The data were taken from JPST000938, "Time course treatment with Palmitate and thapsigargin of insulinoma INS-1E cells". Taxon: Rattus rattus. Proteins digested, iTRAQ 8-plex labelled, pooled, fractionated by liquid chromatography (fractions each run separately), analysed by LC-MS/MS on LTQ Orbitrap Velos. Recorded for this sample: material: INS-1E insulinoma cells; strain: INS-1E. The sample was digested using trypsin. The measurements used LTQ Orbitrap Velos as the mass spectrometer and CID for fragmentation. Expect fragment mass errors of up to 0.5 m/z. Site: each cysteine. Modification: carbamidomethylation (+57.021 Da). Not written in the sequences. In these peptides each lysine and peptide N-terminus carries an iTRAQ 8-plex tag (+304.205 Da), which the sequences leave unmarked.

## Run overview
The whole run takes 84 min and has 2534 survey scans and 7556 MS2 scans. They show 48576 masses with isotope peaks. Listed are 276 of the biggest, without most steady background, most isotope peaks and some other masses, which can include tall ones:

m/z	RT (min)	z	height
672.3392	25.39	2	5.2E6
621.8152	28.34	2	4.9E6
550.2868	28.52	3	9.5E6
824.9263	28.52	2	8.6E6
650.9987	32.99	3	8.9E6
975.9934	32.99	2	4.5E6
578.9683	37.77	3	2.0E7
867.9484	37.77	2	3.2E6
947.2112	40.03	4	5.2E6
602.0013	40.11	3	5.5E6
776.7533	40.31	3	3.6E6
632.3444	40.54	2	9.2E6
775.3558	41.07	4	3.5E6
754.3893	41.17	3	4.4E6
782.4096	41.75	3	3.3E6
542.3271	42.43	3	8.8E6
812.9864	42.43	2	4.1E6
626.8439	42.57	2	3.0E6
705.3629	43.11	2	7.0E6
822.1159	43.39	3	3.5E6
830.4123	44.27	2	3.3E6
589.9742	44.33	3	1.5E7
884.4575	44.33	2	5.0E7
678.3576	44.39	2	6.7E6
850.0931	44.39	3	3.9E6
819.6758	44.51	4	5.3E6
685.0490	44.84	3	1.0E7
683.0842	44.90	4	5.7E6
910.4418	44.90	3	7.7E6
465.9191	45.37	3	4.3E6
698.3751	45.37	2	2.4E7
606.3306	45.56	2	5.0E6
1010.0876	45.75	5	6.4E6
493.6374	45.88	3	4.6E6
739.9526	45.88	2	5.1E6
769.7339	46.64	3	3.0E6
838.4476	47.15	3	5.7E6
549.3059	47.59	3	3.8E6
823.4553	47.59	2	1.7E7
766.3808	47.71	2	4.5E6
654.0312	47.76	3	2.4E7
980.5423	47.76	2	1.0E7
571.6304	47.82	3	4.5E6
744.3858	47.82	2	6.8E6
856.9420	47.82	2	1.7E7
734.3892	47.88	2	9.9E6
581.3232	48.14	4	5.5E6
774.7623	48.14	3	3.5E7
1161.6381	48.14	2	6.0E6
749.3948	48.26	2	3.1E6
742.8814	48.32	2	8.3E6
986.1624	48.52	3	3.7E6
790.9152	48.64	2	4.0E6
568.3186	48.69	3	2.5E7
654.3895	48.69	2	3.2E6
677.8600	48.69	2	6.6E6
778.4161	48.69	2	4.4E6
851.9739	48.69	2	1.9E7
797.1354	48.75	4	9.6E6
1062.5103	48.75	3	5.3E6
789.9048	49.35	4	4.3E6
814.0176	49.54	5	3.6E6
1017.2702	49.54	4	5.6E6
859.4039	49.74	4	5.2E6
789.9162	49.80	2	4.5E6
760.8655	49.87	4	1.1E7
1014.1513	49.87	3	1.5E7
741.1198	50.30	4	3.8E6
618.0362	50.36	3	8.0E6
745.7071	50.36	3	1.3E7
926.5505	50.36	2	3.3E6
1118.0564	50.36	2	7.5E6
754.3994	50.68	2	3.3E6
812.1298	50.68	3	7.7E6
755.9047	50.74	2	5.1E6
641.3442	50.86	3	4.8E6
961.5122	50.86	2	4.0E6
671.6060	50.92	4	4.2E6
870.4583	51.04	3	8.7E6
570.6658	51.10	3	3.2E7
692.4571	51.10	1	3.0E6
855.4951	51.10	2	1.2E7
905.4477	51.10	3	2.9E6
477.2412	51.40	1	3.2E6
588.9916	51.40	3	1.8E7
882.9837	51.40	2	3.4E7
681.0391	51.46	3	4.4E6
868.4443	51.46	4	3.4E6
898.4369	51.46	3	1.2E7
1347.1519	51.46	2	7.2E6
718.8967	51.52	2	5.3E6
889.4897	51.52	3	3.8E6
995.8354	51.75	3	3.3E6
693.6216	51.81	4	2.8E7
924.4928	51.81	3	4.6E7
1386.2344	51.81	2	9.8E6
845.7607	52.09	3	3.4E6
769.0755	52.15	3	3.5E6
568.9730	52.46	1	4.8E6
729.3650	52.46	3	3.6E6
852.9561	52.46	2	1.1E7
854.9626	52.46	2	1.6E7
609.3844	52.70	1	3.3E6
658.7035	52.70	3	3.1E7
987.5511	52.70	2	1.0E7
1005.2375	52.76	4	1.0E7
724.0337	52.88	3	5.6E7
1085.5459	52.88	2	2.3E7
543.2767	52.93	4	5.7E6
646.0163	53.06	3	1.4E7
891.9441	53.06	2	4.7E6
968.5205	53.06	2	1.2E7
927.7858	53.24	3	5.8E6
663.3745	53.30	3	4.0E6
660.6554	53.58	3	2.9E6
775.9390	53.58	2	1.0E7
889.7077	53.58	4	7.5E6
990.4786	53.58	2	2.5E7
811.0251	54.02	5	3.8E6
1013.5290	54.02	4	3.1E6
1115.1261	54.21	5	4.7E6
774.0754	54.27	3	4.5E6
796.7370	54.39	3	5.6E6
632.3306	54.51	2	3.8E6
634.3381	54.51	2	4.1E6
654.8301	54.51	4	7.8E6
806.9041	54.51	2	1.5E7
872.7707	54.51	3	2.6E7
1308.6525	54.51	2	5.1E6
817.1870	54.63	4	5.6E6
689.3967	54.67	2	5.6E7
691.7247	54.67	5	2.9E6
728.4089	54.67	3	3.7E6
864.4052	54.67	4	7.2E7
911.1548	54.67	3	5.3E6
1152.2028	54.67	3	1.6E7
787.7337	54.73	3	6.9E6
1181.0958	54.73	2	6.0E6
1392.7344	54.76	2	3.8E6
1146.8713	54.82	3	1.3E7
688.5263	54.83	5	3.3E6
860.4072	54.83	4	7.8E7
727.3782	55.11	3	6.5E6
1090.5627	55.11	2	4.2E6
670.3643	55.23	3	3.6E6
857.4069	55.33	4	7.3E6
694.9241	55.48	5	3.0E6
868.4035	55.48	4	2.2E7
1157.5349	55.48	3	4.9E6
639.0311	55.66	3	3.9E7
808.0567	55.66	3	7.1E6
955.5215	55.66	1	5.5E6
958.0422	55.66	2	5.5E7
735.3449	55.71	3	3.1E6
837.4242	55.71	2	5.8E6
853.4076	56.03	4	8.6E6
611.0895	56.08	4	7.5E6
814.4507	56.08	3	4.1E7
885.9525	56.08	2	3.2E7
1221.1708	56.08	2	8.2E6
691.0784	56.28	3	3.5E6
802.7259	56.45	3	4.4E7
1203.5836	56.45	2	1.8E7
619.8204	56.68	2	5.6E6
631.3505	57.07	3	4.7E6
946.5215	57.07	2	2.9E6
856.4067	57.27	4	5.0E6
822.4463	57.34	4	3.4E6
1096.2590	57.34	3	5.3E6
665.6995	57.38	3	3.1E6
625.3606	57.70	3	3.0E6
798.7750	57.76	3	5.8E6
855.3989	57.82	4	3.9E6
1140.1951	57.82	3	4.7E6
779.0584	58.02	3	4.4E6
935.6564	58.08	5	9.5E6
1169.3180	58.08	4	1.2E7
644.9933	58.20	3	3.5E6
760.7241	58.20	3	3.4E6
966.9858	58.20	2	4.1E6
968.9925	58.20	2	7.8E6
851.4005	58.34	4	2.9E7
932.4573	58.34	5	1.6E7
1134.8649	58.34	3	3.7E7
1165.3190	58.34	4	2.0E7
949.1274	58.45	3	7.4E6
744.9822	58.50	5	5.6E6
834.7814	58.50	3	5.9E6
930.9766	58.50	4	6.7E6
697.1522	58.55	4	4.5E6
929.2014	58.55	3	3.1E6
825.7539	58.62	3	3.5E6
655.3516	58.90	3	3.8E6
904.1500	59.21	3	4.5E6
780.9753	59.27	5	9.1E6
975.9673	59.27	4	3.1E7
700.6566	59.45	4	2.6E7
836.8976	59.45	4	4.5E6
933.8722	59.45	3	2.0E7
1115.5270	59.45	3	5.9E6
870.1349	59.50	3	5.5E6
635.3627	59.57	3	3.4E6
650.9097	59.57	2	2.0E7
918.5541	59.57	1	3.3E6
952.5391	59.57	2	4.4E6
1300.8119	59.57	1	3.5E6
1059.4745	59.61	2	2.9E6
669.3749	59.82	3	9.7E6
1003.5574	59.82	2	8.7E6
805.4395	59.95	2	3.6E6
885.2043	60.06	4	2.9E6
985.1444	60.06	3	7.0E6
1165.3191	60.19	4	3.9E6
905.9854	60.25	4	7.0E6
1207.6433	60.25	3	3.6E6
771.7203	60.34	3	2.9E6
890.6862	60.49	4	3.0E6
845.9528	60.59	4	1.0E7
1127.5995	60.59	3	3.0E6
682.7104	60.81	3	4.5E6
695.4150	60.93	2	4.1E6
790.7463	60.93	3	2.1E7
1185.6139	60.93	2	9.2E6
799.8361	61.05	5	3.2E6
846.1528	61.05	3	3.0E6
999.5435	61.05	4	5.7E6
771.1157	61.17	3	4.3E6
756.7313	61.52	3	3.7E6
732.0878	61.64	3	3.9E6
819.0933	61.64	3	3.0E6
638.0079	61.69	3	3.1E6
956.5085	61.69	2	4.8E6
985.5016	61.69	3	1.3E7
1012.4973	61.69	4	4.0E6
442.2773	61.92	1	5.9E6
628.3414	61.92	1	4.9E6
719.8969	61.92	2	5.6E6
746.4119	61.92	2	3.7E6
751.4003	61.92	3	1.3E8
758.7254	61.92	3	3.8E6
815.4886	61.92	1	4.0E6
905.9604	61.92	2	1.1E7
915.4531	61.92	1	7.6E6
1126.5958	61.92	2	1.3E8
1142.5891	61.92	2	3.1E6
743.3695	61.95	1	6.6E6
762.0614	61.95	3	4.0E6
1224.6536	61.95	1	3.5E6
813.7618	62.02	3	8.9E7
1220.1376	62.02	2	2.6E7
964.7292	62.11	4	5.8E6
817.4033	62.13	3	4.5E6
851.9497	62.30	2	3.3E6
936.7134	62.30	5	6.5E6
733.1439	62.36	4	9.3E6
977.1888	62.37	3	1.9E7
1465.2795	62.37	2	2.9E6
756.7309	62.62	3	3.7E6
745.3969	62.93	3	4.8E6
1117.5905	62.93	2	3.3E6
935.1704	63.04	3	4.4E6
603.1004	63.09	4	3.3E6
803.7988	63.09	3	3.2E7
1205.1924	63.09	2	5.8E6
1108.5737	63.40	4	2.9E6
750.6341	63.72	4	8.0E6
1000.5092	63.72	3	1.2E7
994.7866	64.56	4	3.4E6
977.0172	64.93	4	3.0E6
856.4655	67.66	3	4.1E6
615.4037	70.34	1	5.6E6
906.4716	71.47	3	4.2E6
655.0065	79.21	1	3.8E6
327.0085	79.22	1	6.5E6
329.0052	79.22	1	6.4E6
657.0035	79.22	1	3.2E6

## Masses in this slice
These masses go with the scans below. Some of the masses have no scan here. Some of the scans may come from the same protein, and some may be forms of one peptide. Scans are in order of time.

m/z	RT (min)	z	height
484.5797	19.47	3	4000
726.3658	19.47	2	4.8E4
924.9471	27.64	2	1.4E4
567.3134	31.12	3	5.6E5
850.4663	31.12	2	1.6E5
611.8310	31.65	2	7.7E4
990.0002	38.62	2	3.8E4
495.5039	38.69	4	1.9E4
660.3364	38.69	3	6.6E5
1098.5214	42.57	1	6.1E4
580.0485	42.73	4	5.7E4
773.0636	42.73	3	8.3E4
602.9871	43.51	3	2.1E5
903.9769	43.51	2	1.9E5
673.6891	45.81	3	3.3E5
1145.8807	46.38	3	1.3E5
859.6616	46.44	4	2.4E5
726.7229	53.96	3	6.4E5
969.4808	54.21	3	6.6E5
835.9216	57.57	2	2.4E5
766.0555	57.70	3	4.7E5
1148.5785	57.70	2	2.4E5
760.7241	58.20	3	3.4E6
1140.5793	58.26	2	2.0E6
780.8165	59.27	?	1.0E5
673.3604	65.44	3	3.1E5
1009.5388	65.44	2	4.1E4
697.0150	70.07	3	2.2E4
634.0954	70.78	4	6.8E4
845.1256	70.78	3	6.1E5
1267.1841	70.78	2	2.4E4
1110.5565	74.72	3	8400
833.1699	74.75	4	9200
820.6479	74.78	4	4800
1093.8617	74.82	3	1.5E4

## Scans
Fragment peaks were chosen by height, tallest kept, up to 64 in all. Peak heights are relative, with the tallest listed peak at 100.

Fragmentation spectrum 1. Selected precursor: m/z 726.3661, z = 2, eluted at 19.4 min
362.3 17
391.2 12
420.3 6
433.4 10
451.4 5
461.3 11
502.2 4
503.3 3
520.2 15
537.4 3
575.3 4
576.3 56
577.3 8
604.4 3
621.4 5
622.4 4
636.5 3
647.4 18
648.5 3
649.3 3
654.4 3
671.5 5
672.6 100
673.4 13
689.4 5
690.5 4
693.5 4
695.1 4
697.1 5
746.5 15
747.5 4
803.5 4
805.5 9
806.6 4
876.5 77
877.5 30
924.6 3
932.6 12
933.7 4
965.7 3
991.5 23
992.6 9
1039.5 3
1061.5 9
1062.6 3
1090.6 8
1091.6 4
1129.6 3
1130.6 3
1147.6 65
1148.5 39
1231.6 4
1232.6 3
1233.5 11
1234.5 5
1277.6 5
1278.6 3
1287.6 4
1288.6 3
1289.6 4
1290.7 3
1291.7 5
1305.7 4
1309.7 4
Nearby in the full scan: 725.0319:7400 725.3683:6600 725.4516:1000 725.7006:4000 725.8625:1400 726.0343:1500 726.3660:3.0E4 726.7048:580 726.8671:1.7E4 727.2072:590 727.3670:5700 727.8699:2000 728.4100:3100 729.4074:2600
Annotated peaks: b1 at 362.3; y3 at 391.2; a2 at 433.4; b2 at 461.3; y4-H2O at 502.2; y4 at 520.2; b3 at 576.3; b3+i at 577.3; b4 at 647.4; b4+i at 648.5; b5 at 746.5; b5+i at 747.5; b6 at 803.5; y7 at 805.5; y7+i at 806.6; y8 at 876.5; y8+i at 877.5; b7 at 932.6; b7+i at 933.7; y9 at 991.5; y9+i at 992.6; b8 at 1061.5; b8+i at 1062.6; y10 at 1090.6; y10+i at 1091.6; b9-H2O at 1130.6; b10 at 1277.6; b10+i at 1278.6
Best match: GVDAVGEESER (confidence 0.99)

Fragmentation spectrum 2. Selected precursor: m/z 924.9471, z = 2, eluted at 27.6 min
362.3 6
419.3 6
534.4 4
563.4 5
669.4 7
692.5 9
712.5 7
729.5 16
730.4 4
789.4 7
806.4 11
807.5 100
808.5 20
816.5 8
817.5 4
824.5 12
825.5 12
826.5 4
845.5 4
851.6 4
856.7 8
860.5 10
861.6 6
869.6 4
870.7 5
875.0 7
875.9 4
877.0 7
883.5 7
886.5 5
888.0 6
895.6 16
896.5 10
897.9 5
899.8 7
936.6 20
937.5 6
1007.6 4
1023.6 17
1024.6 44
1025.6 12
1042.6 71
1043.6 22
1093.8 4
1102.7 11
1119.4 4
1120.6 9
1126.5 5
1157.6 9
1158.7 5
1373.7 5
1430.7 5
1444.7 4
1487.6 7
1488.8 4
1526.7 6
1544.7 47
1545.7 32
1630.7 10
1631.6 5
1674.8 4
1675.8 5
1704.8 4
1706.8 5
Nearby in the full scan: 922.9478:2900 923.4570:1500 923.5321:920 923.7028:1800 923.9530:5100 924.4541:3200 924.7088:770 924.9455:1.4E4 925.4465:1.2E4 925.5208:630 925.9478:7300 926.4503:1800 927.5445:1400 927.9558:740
Annotated peaks: b1 at 362.3; b2 at 419.3; b4 at 563.4; b5 at 692.5; y7-NH3 at 712.5; y7 at 729.5; y7+i at 730.4; b6-H2O at 789.4; b6 at 807.5; b6+i at 808.5; y8 at 816.5; y8+i at 817.5; y9-H2O at 895.6; b7 at 936.6; b7+i at 937.5; y10-H2O at 1024.6; y10-H2O+i at 1025.6; y10 at 1042.6; y10+i at 1043.6; b9-H2O at 1102.7; b9 at 1120.6; y11 at 1157.6; y11+i at 1158.7; y13 at 1373.7; y14 at 1430.7; b13 at 1444.7; y15 at 1487.6; b15 at 1674.8
Best match: GGGSEDEPSPGGLTER (confidence 0.99)

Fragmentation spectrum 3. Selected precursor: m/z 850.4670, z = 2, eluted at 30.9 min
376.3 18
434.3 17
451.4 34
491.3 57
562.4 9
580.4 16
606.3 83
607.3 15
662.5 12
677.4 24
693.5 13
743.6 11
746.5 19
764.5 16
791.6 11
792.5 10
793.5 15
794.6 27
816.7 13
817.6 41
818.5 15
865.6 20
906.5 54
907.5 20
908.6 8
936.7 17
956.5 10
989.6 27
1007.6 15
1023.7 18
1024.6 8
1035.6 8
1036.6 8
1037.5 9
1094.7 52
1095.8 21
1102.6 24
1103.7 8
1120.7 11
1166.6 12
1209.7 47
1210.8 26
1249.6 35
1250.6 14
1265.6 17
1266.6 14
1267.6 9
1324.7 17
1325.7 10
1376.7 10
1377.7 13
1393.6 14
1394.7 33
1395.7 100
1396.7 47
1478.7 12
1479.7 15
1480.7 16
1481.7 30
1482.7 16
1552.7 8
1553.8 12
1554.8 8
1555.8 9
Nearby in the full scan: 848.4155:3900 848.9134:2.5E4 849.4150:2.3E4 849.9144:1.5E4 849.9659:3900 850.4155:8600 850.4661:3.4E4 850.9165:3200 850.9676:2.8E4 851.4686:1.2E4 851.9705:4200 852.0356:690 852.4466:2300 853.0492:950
Annotated peaks: b1 at 376.3; y1-NH3 at 434.3; y1 at 451.4; b2 at 491.3; y2-H2O at 562.4; y2 at 580.4; b3 at 606.3; b3+i at 607.3; b4 at 677.4; y3 at 693.5; b5-H2O at 746.5; b5 at 764.5; y4 at 794.6; y5 at 865.6; b7 at 906.5; b7+i at 907.5; y6 at 936.7; b8-H2O at 989.6; b8 at 1007.6; y7 at 1023.7; y7+i at 1024.6; y8 at 1094.7; y8+i at 1095.8; b9-H2O at 1102.6; b9-H2O+i at 1103.7; b9 at 1120.7; y9 at 1209.7; y9+i at 1210.8; b10 at 1249.6; b10+i at 1250.6; y10 at 1324.7; y10+i at 1325.7
Best match: ADDASAATIEK (confidence 0.99)

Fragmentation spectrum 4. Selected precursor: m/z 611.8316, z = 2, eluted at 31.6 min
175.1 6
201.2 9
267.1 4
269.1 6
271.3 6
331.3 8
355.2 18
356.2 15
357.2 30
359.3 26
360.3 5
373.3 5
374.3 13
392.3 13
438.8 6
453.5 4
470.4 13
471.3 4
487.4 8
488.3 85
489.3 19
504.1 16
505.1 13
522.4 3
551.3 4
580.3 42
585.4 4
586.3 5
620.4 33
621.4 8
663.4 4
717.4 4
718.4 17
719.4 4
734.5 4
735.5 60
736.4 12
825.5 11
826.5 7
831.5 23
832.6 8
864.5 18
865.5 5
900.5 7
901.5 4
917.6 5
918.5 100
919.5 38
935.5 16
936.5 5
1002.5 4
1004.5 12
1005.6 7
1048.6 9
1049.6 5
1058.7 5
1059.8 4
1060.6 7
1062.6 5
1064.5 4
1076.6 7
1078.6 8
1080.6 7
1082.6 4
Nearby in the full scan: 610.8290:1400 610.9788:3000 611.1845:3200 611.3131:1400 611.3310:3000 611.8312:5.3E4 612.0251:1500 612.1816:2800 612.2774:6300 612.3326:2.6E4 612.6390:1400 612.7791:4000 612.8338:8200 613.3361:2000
Annotated peaks: y1 at 175.1; y2-NH3 at 271.3; y3 at 359.3; y3+i at 360.3; b1 at 392.3; y4-H2O at 470.4; b2-H2O at 487.4; y4 at 488.3; y4+i at 489.3; y5-H2O at 585.4; y5-NH3 at 586.3; b3 at 620.4; b3+i at 621.4; b4-H2O at 717.4; y6 at 718.4; y6+i at 719.4; b4 at 735.5; b4+i at 736.4; y7 at 831.5; y7+i at 832.6; b5 at 864.5; b5+i at 865.5; b6-H2O at 917.6; b6 at 935.5; b6+i at 936.5; b7 at 1048.6; b7+i at 1049.6
Best match: SIDDEALR (confidence 0.99)

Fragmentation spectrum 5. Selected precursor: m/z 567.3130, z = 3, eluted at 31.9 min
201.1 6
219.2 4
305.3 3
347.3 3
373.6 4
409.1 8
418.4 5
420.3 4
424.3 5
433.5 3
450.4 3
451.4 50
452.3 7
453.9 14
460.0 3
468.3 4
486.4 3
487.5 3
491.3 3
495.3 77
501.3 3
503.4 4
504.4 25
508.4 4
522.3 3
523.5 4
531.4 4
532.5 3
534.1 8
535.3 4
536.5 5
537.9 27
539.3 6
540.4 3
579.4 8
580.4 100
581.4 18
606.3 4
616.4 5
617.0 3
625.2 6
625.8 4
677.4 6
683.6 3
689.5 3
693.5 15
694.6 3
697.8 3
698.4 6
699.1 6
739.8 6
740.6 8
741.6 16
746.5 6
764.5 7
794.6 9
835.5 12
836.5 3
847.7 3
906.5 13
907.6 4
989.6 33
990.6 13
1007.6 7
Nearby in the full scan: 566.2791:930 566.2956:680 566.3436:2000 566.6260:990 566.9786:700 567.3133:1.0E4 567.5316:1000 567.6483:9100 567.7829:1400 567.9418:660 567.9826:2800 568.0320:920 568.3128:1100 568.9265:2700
Same neutral mass as scan 3, in a different charge state. Recurring here: scan 3's b4, b5, b7, b8, y1, y2, y3 and y4.
Annotated peaks: y1 at 451.4; y1+i at 452.3; b7²⁺ at 453.9; b2 at 491.3; b8-H2O²⁺ at 495.3; b8²⁺ at 504.4; y2 at 580.4; y2+i at 581.4; b3 at 606.3; b4 at 677.4; y3 at 693.5; y3+i at 694.6; b5-H2O at 746.5; b5 at 764.5; y4 at 794.6; b6 at 835.5; b6+i at 836.5; b7 at 906.5; b7+i at 907.6; b8-H2O at 989.6; b8-H2O+i at 990.6; b8 at 1007.6
Best match: ADDASAATIEK (confidence 0.99)

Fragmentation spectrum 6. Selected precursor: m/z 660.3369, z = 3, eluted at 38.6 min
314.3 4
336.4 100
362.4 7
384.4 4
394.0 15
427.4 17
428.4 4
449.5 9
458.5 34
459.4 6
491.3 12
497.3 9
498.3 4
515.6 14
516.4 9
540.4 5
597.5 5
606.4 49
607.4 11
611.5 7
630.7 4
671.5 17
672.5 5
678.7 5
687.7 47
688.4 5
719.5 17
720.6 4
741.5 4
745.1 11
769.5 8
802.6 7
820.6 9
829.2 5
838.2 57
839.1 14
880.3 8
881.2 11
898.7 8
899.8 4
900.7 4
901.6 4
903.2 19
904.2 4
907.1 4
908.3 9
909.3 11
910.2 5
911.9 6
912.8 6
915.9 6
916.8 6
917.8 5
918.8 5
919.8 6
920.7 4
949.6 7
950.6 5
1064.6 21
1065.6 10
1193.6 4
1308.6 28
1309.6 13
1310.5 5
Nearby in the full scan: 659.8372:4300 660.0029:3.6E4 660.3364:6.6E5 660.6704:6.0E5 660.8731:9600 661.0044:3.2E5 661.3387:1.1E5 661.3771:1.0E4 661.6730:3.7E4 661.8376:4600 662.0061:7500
Annotated peaks: y2-NH3 at 314.3; y6²⁺ at 336.4; b1 at 362.4; y7²⁺ at 394.0; y3-NH3 at 427.4; y3-NH3+i at 428.4; y8-H2O²⁺ at 449.5; y8²⁺ at 458.5; b2 at 491.3; y13³⁺ at 497.3; y9²⁺ at 515.6; y4-NH3 at 540.4; b3 at 606.4; b3+i at 607.4; y6 at 671.5; y6+i at 672.5; y12²⁺ at 687.7; b4 at 719.5; b4+i at 720.6; y13²⁺ at 745.1; y7-NH3 at 769.5; b5 at 820.6; b14²⁺ at 903.2; b6 at 949.6; b6+i at 950.6; b7 at 1064.6; b7+i at 1065.6; b8 at 1193.6; b9 at 1308.6; b9+i at 1309.6
Best match: GEDLTEDEDGGIIRR (confidence 0.99)

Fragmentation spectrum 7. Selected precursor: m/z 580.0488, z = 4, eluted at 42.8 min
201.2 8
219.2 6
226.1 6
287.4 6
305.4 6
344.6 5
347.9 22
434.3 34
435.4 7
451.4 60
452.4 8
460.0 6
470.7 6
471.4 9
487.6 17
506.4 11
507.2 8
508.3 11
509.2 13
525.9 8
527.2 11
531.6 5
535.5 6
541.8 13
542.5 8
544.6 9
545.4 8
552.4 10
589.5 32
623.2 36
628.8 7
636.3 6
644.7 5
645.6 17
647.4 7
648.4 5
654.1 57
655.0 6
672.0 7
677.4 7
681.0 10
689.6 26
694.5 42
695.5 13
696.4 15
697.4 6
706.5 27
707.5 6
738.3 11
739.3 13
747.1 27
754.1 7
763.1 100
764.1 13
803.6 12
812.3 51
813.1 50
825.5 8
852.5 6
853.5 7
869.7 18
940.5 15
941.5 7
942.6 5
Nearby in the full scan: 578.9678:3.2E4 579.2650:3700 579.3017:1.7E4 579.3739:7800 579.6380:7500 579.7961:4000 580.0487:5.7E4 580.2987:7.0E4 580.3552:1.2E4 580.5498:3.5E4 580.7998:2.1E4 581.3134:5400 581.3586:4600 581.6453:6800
Annotated peaks: y3²⁺ at 347.9; b1 at 434.3; b1+i at 435.4; y1 at 451.4; y1+i at 452.4; b6²⁺ at 506.4; y7²⁺ at 589.5; y8²⁺ at 654.1; y3-NH3 at 677.4; y9²⁺ at 689.6; y3 at 694.5; y3+i at 695.5; b3 at 696.4; b9²⁺ at 706.5; y10²⁺ at 747.1; b10²⁺ at 763.1; b11-H2O²⁺ at 803.6; b11²⁺ at 812.3; b4 at 825.5; b12²⁺ at 869.7; b5 at 940.5; b5+i at 941.5
Best match: EFDEDAEDRLVNEK (confidence 0.99)

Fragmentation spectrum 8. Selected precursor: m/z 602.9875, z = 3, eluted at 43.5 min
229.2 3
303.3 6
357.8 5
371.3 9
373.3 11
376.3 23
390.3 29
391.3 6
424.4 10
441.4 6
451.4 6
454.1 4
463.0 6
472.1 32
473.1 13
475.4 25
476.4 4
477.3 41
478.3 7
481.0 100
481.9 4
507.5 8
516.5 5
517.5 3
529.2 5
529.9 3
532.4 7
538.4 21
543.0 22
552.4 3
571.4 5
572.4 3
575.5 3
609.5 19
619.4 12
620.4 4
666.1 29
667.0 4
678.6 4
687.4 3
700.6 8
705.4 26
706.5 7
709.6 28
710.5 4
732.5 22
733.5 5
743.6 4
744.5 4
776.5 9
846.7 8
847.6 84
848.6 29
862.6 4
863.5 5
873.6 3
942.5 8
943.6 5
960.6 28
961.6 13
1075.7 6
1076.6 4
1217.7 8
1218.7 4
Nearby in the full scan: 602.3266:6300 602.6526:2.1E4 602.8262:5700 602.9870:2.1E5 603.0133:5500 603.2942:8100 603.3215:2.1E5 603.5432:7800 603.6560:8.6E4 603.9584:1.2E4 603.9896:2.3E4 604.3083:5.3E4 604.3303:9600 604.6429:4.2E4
Annotated peaks: y2 at 303.3; y3-NH3 at 373.3; b1 at 376.3; y3 at 390.3; y3+i at 391.3; b6²⁺ at 424.4; b2 at 475.4; b2+i at 476.4; y4 at 477.3; y4+i at 478.3; y9²⁺ at 481.0; b8-H2O²⁺ at 507.5; b8²⁺ at 516.5; b3 at 532.4; y10²⁺ at 538.4; b9-H2O²⁺ at 543.0; b10²⁺ at 609.5; b4 at 619.4; b4+i at 620.4; b11²⁺ at 666.1; y6-H2O at 687.4; y6 at 705.4; y6+i at 706.5; b12²⁺ at 709.6; b5 at 732.5; b5+i at 733.5; y7 at 776.5; b6 at 847.6; b6+i at 848.6; y8 at 863.5; y9-H2O at 942.5; y9 at 960.6; y9+i at 961.6; y10 at 1075.7; y10+i at 1076.6; b10 at 1217.7; b10+i at 1218.7
Best match: AVGSLDPSADLSSQR (confidence 0.99)

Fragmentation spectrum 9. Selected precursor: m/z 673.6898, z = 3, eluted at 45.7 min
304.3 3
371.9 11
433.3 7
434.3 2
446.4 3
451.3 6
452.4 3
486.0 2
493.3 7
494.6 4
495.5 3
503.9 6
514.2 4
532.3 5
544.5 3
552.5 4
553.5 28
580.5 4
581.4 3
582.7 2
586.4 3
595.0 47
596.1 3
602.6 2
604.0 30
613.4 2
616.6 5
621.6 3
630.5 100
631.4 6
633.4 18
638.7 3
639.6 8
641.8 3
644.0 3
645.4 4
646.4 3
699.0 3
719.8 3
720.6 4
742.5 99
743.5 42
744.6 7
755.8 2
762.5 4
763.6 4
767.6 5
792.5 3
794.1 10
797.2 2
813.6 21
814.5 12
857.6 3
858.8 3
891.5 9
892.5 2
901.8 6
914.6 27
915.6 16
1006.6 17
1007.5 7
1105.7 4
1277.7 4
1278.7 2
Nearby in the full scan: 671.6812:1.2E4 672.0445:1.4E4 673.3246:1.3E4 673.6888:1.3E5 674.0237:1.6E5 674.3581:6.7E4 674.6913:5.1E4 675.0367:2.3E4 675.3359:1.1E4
Annotated peaks: y2 at 304.3; y6²⁺ at 371.9; y3 at 433.3; y3+i at 434.3; b2 at 493.3; y4 at 532.3; b8²⁺ at 553.5; b9-H2O²⁺ at 595.0; b9²⁺ at 604.0; b10-H2O²⁺ at 630.5; b10²⁺ at 639.6; y5 at 645.4; y6 at 742.5; y6+i at 743.5; b5 at 762.5; b13²⁺ at 794.1; y7 at 813.6; b6 at 891.5; b6+i at 892.5; y8 at 914.6; y8+i at 915.6; b7 at 1006.6; b7+i at 1007.5; b8 at 1105.7; b10 at 1277.7; b10+i at 1278.7
Best match: STPTAEDVTAPLVEER (confidence 0.99)

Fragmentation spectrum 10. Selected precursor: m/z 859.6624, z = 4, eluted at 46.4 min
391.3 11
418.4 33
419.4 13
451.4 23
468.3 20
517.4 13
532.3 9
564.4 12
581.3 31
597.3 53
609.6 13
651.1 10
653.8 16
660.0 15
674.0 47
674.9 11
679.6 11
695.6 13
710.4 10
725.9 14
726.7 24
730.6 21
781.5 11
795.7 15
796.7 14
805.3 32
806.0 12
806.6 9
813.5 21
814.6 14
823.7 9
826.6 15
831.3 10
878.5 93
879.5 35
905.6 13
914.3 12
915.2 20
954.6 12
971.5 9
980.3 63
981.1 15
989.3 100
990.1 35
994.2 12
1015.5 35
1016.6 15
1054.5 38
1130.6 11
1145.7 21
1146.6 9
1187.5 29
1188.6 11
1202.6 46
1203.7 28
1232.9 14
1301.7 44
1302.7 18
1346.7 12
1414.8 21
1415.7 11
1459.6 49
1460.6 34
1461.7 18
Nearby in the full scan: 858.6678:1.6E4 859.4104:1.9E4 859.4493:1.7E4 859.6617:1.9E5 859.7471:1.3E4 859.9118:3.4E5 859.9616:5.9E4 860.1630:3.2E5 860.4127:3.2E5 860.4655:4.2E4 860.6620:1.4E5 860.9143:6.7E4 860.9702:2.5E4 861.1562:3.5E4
Annotated peaks: y1 at 451.4; y2 at 564.4; b8²⁺ at 674.0; y3 at 679.6; y11²⁺ at 725.9; y13²⁺ at 805.3; y4 at 826.6; b13²⁺ at 914.3; y6 at 954.6; y17²⁺ at 989.3; b6 at 1054.5; b8 at 1346.7; b9 at 1459.6; b9+i at 1460.6
Best match: AM[+15.9949]QNCEYELPAAEGTPNGEVGAM[+15.9949]DLK (confidence 0.90)

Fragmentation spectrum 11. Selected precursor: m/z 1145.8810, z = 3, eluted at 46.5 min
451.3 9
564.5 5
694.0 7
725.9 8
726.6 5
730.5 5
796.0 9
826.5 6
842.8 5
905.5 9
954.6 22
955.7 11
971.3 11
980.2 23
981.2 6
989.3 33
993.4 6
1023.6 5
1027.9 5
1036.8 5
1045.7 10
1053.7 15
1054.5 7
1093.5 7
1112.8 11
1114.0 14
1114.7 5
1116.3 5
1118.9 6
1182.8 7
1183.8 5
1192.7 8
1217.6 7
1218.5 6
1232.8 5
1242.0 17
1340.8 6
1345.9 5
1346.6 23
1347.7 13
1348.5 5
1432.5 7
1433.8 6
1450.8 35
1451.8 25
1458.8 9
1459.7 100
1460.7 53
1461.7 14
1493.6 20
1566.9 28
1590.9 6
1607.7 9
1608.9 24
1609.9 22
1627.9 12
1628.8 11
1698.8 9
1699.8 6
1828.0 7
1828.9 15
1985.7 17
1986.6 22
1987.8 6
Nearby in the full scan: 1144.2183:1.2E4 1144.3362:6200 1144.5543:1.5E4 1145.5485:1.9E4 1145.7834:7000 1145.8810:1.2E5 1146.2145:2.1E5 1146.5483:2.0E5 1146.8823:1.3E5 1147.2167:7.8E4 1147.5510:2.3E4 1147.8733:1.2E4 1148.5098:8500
The same neutral mass as scan 10, in a different charge state and at about the same time. Recurring here: that scan's b8, b9, y1, y2, y4, y6, y11²⁺ and y17²⁺.
Annotated peaks: y1 at 451.3; y2 at 564.5; y11²⁺ at 725.9; b9²⁺ at 730.5; y13-H2O²⁺ at 796.0; y4 at 826.5; y6 at 954.6; y6+i at 955.7; y17-H2O²⁺ at 980.2; y17²⁺ at 989.3; b15²⁺ at 993.4; y18²⁺ at 1045.7; y7 at 1053.7; b6 at 1054.5; b7 at 1217.6; b7+i at 1218.5; b20-H2O²⁺ at 1232.8; b20²⁺ at 1242.0; b8 at 1346.6; b8+i at 1347.7; y11-NH3 at 1433.8; y11 at 1450.8; y11+i at 1451.8; b9 at 1459.7; b9+i at 1460.7; b25²⁺ at 1493.6; y13-H2O at 1590.9; y13 at 1608.9; y13+i at 1609.9; b11 at 1627.9; b11+i at 1628.8; b12 at 1698.8; b12+i at 1699.8; b13 at 1828.0
Best match: AM[+15.9949]QNCEYELPAAEGTPNGEVGAM[+15.9949]DLK (confidence 0.99)

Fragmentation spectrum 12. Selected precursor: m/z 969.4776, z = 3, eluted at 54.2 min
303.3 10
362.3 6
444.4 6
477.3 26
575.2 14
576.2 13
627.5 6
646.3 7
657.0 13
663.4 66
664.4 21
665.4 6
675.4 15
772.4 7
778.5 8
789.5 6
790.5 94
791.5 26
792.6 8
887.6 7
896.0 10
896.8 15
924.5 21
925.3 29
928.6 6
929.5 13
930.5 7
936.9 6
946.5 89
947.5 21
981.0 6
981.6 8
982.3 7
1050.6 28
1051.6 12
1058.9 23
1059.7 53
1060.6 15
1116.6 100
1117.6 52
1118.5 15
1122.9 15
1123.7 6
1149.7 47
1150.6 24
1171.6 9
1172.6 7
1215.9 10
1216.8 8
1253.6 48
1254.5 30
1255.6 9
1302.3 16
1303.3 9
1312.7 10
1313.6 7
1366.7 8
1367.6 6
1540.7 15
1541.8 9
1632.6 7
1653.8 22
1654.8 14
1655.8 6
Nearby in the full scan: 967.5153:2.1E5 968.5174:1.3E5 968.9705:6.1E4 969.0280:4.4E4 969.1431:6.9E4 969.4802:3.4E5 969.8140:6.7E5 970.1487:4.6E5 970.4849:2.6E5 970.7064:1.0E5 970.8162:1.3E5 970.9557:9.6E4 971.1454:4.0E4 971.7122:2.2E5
Annotated peaks: y2 at 303.3; b1 at 362.3; b6²⁺ at 444.4; b2 at 477.3; y11²⁺ at 627.5; y5-NH3 at 646.3; b9²⁺ at 657.0; y5 at 663.4; y5+i at 664.4; b4 at 675.4; y6 at 778.5; b5 at 790.5; b5+i at 791.5; b6 at 887.6; b13²⁺ at 896.0; b14²⁺ at 924.5; y8-H2O at 928.6; y8 at 946.5; y8+i at 947.5; b15²⁺ at 981.0; b7 at 1050.6; b7+i at 1051.6; y18²⁺ at 1058.9; y10 at 1116.6; y10+i at 1117.6; b18²⁺ at 1122.9; b8 at 1149.7; b8+i at 1150.6; y21²⁺ at 1215.9; y11 at 1253.6; y11+i at 1254.5; b9 at 1312.7; b9+i at 1313.6; y12 at 1366.7; y12+i at 1367.6; b11 at 1540.7; b11+i at 1541.8; b12 at 1653.8; b12+i at 1654.8
Best match: GDVVDPYVYVEIHGIPADCAEQR (confidence 0.99)

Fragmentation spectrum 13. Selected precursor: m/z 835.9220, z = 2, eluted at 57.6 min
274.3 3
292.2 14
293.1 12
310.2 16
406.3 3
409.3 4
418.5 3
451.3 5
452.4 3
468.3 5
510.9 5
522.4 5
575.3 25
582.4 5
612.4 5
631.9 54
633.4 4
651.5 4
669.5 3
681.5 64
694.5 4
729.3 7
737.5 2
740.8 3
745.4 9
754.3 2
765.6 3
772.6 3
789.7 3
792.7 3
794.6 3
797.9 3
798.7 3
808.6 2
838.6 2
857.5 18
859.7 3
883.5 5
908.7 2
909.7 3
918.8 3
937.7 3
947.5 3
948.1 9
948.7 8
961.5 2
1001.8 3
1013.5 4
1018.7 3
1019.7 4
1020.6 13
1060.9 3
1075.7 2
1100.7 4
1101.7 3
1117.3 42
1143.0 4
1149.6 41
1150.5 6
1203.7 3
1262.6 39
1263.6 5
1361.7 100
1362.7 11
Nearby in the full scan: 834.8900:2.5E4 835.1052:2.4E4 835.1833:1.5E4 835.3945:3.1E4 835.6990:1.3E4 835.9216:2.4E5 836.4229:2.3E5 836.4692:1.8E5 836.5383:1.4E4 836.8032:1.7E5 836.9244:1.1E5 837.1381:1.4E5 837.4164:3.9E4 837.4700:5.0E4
Annotated peaks: y2-H2O at 292.2; y2 at 310.2; y3 at 409.3; b1 at 468.3; y4 at 522.4; b2 at 582.4; y5-H2O at 633.4; y5 at 651.5; b3 at 729.3; b4 at 857.5; b5 at 1020.6; b6 at 1149.6; b6+i at 1150.5; y9 at 1203.7; b7 at 1262.6; b7+i at 1263.6; b8 at 1361.7; b8+i at 1362.7
Best match: YNFQYELVQY (confidence 0.99)

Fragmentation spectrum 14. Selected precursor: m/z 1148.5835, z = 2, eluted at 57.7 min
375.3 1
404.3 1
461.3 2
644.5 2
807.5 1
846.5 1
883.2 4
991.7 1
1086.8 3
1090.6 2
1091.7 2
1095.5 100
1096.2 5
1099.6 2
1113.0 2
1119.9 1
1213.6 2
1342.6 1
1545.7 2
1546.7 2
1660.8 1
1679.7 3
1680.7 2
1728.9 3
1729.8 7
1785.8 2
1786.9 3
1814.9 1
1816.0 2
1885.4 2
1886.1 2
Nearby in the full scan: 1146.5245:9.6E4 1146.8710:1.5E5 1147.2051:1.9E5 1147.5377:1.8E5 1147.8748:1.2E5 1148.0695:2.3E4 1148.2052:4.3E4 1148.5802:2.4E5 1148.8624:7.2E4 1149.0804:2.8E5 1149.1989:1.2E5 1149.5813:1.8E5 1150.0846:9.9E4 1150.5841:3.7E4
Annotated peaks: y3 at 375.3; b1 at 404.3; b2 at 461.3; y7 at 807.5
Best match: VGCNP[+15.9949]NEDVAIFAVDSLR (confidence 0.30)

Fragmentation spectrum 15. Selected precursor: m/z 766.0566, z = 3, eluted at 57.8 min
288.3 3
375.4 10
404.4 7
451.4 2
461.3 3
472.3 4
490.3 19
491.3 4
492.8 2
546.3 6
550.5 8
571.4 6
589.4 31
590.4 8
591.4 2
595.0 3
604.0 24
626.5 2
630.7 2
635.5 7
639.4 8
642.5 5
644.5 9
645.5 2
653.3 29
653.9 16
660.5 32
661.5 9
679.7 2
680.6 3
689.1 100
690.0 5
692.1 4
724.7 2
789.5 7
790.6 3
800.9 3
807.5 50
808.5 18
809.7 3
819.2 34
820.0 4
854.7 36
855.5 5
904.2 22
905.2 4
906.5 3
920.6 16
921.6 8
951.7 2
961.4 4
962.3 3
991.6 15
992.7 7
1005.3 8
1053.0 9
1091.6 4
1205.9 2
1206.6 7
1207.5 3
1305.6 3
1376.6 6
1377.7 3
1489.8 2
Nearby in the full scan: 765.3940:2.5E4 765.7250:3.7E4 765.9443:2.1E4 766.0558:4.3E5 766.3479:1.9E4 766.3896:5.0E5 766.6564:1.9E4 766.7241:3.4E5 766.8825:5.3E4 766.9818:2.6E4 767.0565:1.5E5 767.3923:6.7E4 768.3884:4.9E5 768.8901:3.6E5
Annotated peaks: y2 at 288.3; y3 at 375.4; b1 at 404.4; b2 at 461.3; y4-H2O at 472.3; y4 at 490.3; y4+i at 491.3; y5-H2O at 571.4; y5 at 589.4; y5+i at 590.4; y6-H2O at 642.5; b9-H2O²⁺ at 644.5; b9²⁺ at 653.3; y6 at 660.5; y6+i at 661.5; b10²⁺ at 689.1; y7-H2O at 789.5; y7 at 807.5; y7+i at 808.5; b12²⁺ at 819.2; b13²⁺ at 854.7; b14²⁺ at 904.2; y8 at 920.6; y8+i at 921.6; y9 at 991.6; y9+i at 992.7; b16²⁺ at 1005.3; b17-H2O²⁺ or b17-NH3²⁺ at 1053.0; b7 at 1091.6; y11 at 1205.9; b8 at 1206.6; b8+i at 1207.5; b9 at 1305.6; b10 at 1376.6; b10+i at 1377.7; b11 at 1489.8
Best match: VGCNP[+15.9949]NEDVAIFAVDSLR (confidence 0.70)

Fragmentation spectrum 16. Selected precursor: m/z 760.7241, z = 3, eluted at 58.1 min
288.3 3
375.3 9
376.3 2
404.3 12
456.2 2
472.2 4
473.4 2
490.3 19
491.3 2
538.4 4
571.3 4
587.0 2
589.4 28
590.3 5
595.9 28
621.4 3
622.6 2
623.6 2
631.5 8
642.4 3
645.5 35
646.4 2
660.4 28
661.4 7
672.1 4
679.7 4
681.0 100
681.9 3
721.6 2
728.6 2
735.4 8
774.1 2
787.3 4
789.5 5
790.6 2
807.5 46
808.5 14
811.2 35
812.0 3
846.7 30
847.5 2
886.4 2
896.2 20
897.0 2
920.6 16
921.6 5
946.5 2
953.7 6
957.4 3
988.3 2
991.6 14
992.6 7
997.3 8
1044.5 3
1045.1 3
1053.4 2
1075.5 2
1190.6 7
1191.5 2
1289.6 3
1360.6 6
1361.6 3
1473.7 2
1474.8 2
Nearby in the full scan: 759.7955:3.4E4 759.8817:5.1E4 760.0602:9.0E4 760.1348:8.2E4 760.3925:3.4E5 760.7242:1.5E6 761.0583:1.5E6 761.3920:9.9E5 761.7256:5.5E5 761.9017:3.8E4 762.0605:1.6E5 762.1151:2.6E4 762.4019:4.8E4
Annotated peaks: y2 at 288.3; y3 at 375.3; b1 at 404.3; y4-H2O at 472.2; y4-H2O+i at 473.4; y4 at 490.3; y4+i at 491.3; y5-H2O at 571.3; y5 at 589.4; y5+i at 590.3; b8²⁺ at 595.9; b3 at 621.4; y6-H2O at 642.4; b9²⁺ at 645.5; y6 at 660.4; y6+i at 661.4; b10²⁺ at 681.0; b11-H2O²⁺ at 728.6; b4 at 735.4; y7-H2O at 789.5; y7-H2O+i at 790.6; y7 at 807.5; y7+i at 808.5; b12²⁺ at 811.2; b13²⁺ at 846.7; b14²⁺ at 896.2; y8 at 920.6; y8+i at 921.6; b6 at 946.5; b15²⁺ at 953.7; y9 at 991.6; y9+i at 992.6; b16²⁺ at 997.3; b7 at 1075.5; b8 at 1190.6; b8+i at 1191.5; b9 at 1289.6; b10 at 1360.6; b10+i at 1361.6; b11 at 1473.7; b11+i at 1474.8
Best match: VGCNPNEDVAIFAVDSLR (confidence 0.99)

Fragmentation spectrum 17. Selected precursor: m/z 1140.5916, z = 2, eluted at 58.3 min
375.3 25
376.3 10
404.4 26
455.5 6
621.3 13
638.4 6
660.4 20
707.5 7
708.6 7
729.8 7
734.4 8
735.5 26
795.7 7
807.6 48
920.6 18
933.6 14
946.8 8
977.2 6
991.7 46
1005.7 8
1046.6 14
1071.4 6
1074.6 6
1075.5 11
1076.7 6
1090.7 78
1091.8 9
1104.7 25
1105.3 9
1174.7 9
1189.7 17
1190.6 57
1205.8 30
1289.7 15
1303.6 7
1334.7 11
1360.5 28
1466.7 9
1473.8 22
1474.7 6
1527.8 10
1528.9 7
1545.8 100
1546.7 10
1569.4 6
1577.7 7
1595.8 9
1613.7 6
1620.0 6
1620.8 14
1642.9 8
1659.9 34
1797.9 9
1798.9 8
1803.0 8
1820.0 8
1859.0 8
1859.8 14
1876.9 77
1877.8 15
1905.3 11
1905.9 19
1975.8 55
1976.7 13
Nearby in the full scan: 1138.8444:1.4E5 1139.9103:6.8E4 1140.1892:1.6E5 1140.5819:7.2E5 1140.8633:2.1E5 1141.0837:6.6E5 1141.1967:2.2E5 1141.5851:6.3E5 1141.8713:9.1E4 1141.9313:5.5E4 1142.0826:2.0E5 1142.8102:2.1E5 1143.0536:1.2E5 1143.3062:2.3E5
Same neutral mass as scan 16, at another charge and at about the same time. Recurring here: that scan's b8, b9, b11, y3, y6, y7, y8 and y9.
Annotated peaks: y3 at 375.3; b1 at 404.4; b3 at 621.3; y6 at 660.4; a4 at 707.5; b4 at 735.5; y7 at 807.6; y8 at 920.6; y9 at 991.7; b7 at 1075.5; b7+i at 1076.7; y10 at 1090.7; y10+i at 1091.8; b8 at 1190.6; y11 at 1205.8; b9 at 1289.7; y12 at 1334.7; b11 at 1473.8; b11+i at 1474.7; y14-H2O at 1527.8; y14-H2O+i at 1528.9; y14 at 1545.8; y14+i at 1546.7; b12 at 1620.8; y15-NH3 at 1642.9; y15 at 1659.9; y16 at 1820.0; y17-H2O at 1859.0; y17 at 1876.9; y17+i at 1877.8; b15 at 1905.9
Best match: VGCNPNEDVAIFAVDSLR (confidence 0.90)

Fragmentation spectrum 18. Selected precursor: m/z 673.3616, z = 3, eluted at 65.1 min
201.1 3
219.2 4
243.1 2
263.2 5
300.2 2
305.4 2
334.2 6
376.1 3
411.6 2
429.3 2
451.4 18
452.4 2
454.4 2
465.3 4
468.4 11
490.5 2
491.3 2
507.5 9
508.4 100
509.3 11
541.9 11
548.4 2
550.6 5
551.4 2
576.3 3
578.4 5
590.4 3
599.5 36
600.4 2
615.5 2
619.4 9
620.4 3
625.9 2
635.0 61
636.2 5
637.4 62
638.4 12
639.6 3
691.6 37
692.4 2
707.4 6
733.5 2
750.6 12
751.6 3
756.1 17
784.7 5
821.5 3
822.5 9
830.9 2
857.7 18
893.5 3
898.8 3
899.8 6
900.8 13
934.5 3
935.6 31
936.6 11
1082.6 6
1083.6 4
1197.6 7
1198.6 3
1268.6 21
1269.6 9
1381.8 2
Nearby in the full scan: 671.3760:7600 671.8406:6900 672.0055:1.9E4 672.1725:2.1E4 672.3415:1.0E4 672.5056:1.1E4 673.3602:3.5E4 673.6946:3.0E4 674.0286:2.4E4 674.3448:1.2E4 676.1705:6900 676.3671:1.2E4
Annotated peaks: y1 at 451.4; y1+i at 452.4; b1 at 465.3; b5²⁺ at 468.4; y2 at 508.4; y2+i at 509.3; b6²⁺ at 541.9; b2 at 578.4; y3-H2O at 619.4; b8²⁺ at 635.0; y3 at 637.4; y3+i at 638.4; b9²⁺ at 691.6; b3 at 707.4; y4-NH3 at 733.5; y4 at 750.6; y4+i at 751.6; b10²⁺ at 756.1; y5 at 821.5; b4 at 822.5; b5 at 935.6; b6 at 1082.6; b7 at 1197.6; b7+i at 1198.6; b8 at 1268.6; b8+i at 1269.6; b9 at 1381.8
Best match: CLEDIFDALEGK (confidence 0.99)

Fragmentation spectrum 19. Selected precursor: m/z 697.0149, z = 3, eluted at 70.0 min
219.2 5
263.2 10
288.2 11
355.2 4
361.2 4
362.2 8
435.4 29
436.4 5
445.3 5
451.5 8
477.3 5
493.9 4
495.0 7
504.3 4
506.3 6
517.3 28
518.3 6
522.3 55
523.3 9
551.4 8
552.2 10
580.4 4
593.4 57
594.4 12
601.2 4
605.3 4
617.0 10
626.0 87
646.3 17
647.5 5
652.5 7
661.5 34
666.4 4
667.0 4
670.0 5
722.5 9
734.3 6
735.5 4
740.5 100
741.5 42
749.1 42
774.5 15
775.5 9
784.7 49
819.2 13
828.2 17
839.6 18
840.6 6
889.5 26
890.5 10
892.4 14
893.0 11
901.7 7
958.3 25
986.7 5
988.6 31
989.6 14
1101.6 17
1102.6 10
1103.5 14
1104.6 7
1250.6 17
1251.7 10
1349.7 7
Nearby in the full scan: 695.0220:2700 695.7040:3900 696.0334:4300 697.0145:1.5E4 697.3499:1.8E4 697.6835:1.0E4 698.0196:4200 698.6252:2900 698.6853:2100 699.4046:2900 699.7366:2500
Annotated peaks: y4-H2O at 504.3; y9²⁺ at 506.3; y4 at 522.3; y4+i at 523.3; y5 at 593.4; y5+i at 594.4; b9-NH3²⁺ or b9-H2O²⁺ at 646.3; b4 at 734.3; b11²⁺ at 749.1; b12²⁺ at 784.7; b15²⁺ at 958.3
Best match: STIQRSTETGMAAEM[+15.9949]R (confidence 0.80) / STIQRSTETGM[+15.9949]AAEMR (confidence 0.15)

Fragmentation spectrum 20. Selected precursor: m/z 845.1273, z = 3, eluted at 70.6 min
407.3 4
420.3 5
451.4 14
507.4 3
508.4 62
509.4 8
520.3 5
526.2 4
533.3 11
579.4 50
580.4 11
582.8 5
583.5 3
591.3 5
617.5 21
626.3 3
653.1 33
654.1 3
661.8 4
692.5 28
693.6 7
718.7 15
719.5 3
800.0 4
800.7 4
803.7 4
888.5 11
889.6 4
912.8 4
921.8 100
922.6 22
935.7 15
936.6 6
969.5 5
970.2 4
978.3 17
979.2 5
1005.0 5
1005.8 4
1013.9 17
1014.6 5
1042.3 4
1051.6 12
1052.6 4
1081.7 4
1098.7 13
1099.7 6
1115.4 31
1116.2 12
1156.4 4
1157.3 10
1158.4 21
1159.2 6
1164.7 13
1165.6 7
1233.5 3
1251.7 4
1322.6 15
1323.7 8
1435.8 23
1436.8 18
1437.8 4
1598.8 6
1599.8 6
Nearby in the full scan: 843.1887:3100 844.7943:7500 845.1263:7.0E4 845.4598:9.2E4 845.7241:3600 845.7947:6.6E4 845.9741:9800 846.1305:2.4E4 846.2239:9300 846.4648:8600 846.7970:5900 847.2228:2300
Annotated peaks: b1 at 420.3; y1 at 451.4; y2 at 508.4; y2+i at 509.4; b2 at 533.3; y3 at 579.4; y3+i at 580.4; b8-H2O²⁺ at 617.5; b8²⁺ at 626.3; b9-H2O²⁺ at 653.1; y4 at 692.5; y4+i at 693.6; b10²⁺ at 718.7; b11²⁺ at 800.0; b5 at 888.5; b5+i at 889.6; b13²⁺ at 921.8; y6 at 935.7; y6+i at 936.6; b14²⁺ at 978.3; b15²⁺ at 1013.9; b6 at 1051.6; b6+i at 1052.6; y7-NH3 at 1081.7; y7 at 1098.7; y7+i at 1099.7; b7 at 1164.7; b7+i at 1165.6; b8 at 1251.7; b9 at 1322.6; b9+i at 1323.7; b10 at 1435.8; b10+i at 1436.8; b11 at 1598.8; b11+i at 1599.8
Best match: DLPEEYLSAIYNEIAGK (confidence 0.99)

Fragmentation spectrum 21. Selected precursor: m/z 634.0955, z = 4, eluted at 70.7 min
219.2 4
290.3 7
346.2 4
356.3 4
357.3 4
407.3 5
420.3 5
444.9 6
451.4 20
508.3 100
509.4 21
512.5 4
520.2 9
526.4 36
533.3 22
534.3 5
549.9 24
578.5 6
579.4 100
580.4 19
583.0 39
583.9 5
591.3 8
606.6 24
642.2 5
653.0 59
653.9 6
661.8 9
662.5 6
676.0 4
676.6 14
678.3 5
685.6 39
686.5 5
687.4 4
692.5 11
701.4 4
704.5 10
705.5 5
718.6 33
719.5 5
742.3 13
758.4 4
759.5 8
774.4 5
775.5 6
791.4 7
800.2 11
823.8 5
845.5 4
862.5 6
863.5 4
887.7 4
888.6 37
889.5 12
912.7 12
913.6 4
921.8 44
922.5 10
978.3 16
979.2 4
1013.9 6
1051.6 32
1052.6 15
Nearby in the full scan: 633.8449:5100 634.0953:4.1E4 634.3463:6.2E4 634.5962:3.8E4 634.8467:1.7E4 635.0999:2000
Same neutral mass as scan 20, in a different charge state and at about the same time. Shared peaks include that scan's b10²⁺, b11²⁺, b13²⁺, b14²⁺, y1, y2, y3 and y4.
Annotated peaks: y3²⁺ at 290.3; b1 at 420.3; y1 at 451.4; y2 at 508.3; y2+i at 509.4; b6²⁺ at 526.4; b2 at 533.3; b2+i at 534.3; y7²⁺ at 549.9; y3 at 579.4; y3+i at 580.4; b7²⁺ at 583.0; y8²⁺ at 606.6; y9²⁺ at 642.2; b9-H2O²⁺ at 653.0; b9²⁺ at 661.8; y10-H2O²⁺ at 676.6; y10²⁺ at 685.6; y4 at 692.5; b10²⁺ at 718.6; y11²⁺ at 742.3; b4 at 759.5; b11²⁺ at 800.2; b13-H2O²⁺ at 912.7; b13²⁺ at 921.8; b14²⁺ at 978.3; b6 at 1051.6; b6+i at 1052.6
Best match: DLPEEYLSAIYNEIAGK (confidence 0.99)

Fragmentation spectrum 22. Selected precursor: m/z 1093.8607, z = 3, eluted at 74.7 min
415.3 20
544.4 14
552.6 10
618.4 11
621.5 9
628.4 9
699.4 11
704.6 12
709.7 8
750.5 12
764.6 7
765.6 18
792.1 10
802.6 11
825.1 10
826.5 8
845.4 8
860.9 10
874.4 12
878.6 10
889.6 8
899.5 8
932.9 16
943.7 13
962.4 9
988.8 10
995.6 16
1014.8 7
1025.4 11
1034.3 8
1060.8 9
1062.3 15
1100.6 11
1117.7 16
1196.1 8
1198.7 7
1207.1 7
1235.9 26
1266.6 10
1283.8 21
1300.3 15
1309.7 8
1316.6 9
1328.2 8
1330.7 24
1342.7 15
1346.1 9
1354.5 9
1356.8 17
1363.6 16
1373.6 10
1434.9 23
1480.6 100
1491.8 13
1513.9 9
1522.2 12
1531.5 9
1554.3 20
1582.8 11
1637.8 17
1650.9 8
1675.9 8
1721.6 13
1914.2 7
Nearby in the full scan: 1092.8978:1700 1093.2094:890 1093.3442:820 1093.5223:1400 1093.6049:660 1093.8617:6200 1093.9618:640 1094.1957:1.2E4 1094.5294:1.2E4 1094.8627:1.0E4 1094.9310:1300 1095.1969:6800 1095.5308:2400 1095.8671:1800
Annotated peaks: b3 at 618.4; y5 at 621.5; y6 at 750.5; b4 at 765.6; y7 at 878.6; b13-H2O²⁺ at 889.6; y8 at 1025.4; b10 at 1434.9
Best match: EIAFPIEACVTM[+15.9949]LLECGM[+15.9949]QEEGLFR (confidence 0.90)

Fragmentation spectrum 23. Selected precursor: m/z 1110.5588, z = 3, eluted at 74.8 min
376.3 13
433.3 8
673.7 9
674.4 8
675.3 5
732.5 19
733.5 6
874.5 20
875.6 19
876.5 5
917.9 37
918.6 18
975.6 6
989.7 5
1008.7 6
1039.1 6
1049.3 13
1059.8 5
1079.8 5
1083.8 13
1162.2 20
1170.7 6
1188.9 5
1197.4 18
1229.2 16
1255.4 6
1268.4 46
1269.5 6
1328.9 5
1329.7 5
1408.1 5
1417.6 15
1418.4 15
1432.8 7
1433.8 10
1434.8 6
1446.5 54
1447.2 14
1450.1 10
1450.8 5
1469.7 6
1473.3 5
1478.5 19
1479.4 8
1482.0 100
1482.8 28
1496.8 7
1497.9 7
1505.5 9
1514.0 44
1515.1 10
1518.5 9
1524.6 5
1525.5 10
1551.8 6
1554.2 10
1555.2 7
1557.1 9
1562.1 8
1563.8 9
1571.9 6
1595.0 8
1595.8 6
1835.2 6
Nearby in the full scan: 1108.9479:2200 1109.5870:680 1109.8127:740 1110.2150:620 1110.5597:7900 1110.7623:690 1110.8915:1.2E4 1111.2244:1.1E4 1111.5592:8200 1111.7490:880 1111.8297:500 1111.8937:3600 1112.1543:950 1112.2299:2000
Annotated peaks: b1 at 376.3; b2 at 433.3; y13²⁺ at 673.7; y7 at 674.4; b5 at 732.5; b5+i at 733.5; y9 at 874.5; y17²⁺ at 917.9; y10 at 989.7; b7 at 1008.7; b24²⁺ at 1450.1; b11 at 1496.8; b11+i at 1497.9
Best match: AGPSDM[+15.9949]ELLFDVFLETVRDTVAGNAEGR (confidence 0.90)

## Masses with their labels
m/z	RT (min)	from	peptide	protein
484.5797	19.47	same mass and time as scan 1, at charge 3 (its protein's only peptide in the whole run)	GVDAVGEESER	Coq2 (rests on one peptide)
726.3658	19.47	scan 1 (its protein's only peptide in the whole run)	GVDAVGEESER	Coq2 (rests on one peptide)
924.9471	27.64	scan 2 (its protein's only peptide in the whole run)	GGGSEDEPSPGGLTER	Rnmt (rests on one peptide)
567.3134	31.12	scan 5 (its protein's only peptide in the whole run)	ADDASAATIEK	Wbp11 (rests on one peptide)
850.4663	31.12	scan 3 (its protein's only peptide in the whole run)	ADDASAATIEK	Wbp11 (rests on one peptide)
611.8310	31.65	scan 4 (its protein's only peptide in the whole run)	SIDDEALR	Mtmr9 (rests on one peptide)
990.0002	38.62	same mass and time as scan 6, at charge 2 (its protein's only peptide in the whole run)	GEDLTEDEDGGIIRR	Fkbp4 (rests on one peptide)
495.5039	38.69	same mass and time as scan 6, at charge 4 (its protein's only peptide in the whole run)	GEDLTEDEDGGIIRR	Fkbp4 (rests on one peptide)
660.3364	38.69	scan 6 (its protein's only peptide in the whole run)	GEDLTEDEDGGIIRR	Fkbp4 (rests on one peptide)
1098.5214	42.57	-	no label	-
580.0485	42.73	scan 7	EFDEDAEDRLVNEK	Sept9
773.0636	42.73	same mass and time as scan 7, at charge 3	EFDEDAEDRLVNEK	Sept9
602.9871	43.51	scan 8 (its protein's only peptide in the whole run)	AVGSLDPSADLSSQR	Ptprt (rests on one peptide)
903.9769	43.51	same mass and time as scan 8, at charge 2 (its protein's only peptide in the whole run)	AVGSLDPSADLSSQR	Ptprt (rests on one peptide)
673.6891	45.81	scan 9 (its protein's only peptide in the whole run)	STPTAEDVTAPLVEER	Mapt (rests on one peptide)
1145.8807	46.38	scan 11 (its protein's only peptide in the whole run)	AM[+15.9949]QNCEYELPAAEGTPNGEVGAM[+15.9949]DLK	Golga1 (rests on one peptide)
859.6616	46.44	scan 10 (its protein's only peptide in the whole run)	AM[+15.9949]QNCEYELPAAEGTPNGEVGAM[+15.9949]DLK	Golga1 (rests on one peptide)
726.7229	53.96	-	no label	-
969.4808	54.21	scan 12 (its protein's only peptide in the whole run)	GDVVDPYVYVEIHGIPADCAEQR	Plcl2 (rests on one peptide)
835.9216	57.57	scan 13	YNFQYELVQY	Uggt1
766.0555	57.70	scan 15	VGCNP[+15.9949]NEDVAIFAVDSLR (uncertain)	Arfgef1 (or a close relative), if the peptide is right
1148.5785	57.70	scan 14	VGCNP[+15.9949]NEDVAIFAVDSLR (only a guess)	Arfgef1 (or a close relative), if the peptide is right
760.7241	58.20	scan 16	VGCNPNEDVAIFAVDSLR	Arfgef1 (or a close relative)
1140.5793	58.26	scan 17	VGCNPNEDVAIFAVDSLR	Arfgef1 (or a close relative)
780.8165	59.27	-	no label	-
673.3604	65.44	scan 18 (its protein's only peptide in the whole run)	CLEDIFDALEGK	Cpt2 (rests on one peptide)
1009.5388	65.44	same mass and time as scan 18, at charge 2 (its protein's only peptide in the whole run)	CLEDIFDALEGK	Cpt2 (rests on one peptide)
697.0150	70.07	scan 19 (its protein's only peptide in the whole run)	STIQRSTETGMAAEM[+15.9949]R (site uncertain)	Rims1 (rests on one peptide)
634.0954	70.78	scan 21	DLPEEYLSAIYNEIAGK	Arfgef1
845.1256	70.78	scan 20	DLPEEYLSAIYNEIAGK	Arfgef1
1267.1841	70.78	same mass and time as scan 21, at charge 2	DLPEEYLSAIYNEIAGK	Arfgef1
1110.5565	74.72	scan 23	AGPSDM[+15.9949]ELLFDVFLETVRDTVAGNAEGR	Cad
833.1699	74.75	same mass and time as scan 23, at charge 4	AGPSDM[+15.9949]ELLFDVFLETVRDTVAGNAEGR	Cad
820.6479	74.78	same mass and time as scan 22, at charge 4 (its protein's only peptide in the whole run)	EIAFPIEACVTM[+15.9949]LLECGM[+15.9949]QEEGLFR	Arhgap44 (rests on one peptide)
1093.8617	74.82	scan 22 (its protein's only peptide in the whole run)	EIAFPIEACVTM[+15.9949]LLECGM[+15.9949]QEEGLFR	Arhgap44 (rests on one peptide)

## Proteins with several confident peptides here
- Scans 16, 17, 20 and 21: 2 peptides of Brefeldin A-inhibited guanine nucleotide-exchange protein 1 (Arfgef1, D4A631, Rattus norvegicus). These scans cover residues 861-877 and 1195-1212 of its 1846 residues. 1 of the peptides could also come from a close relative. Scans 14 and 15 may belong here too.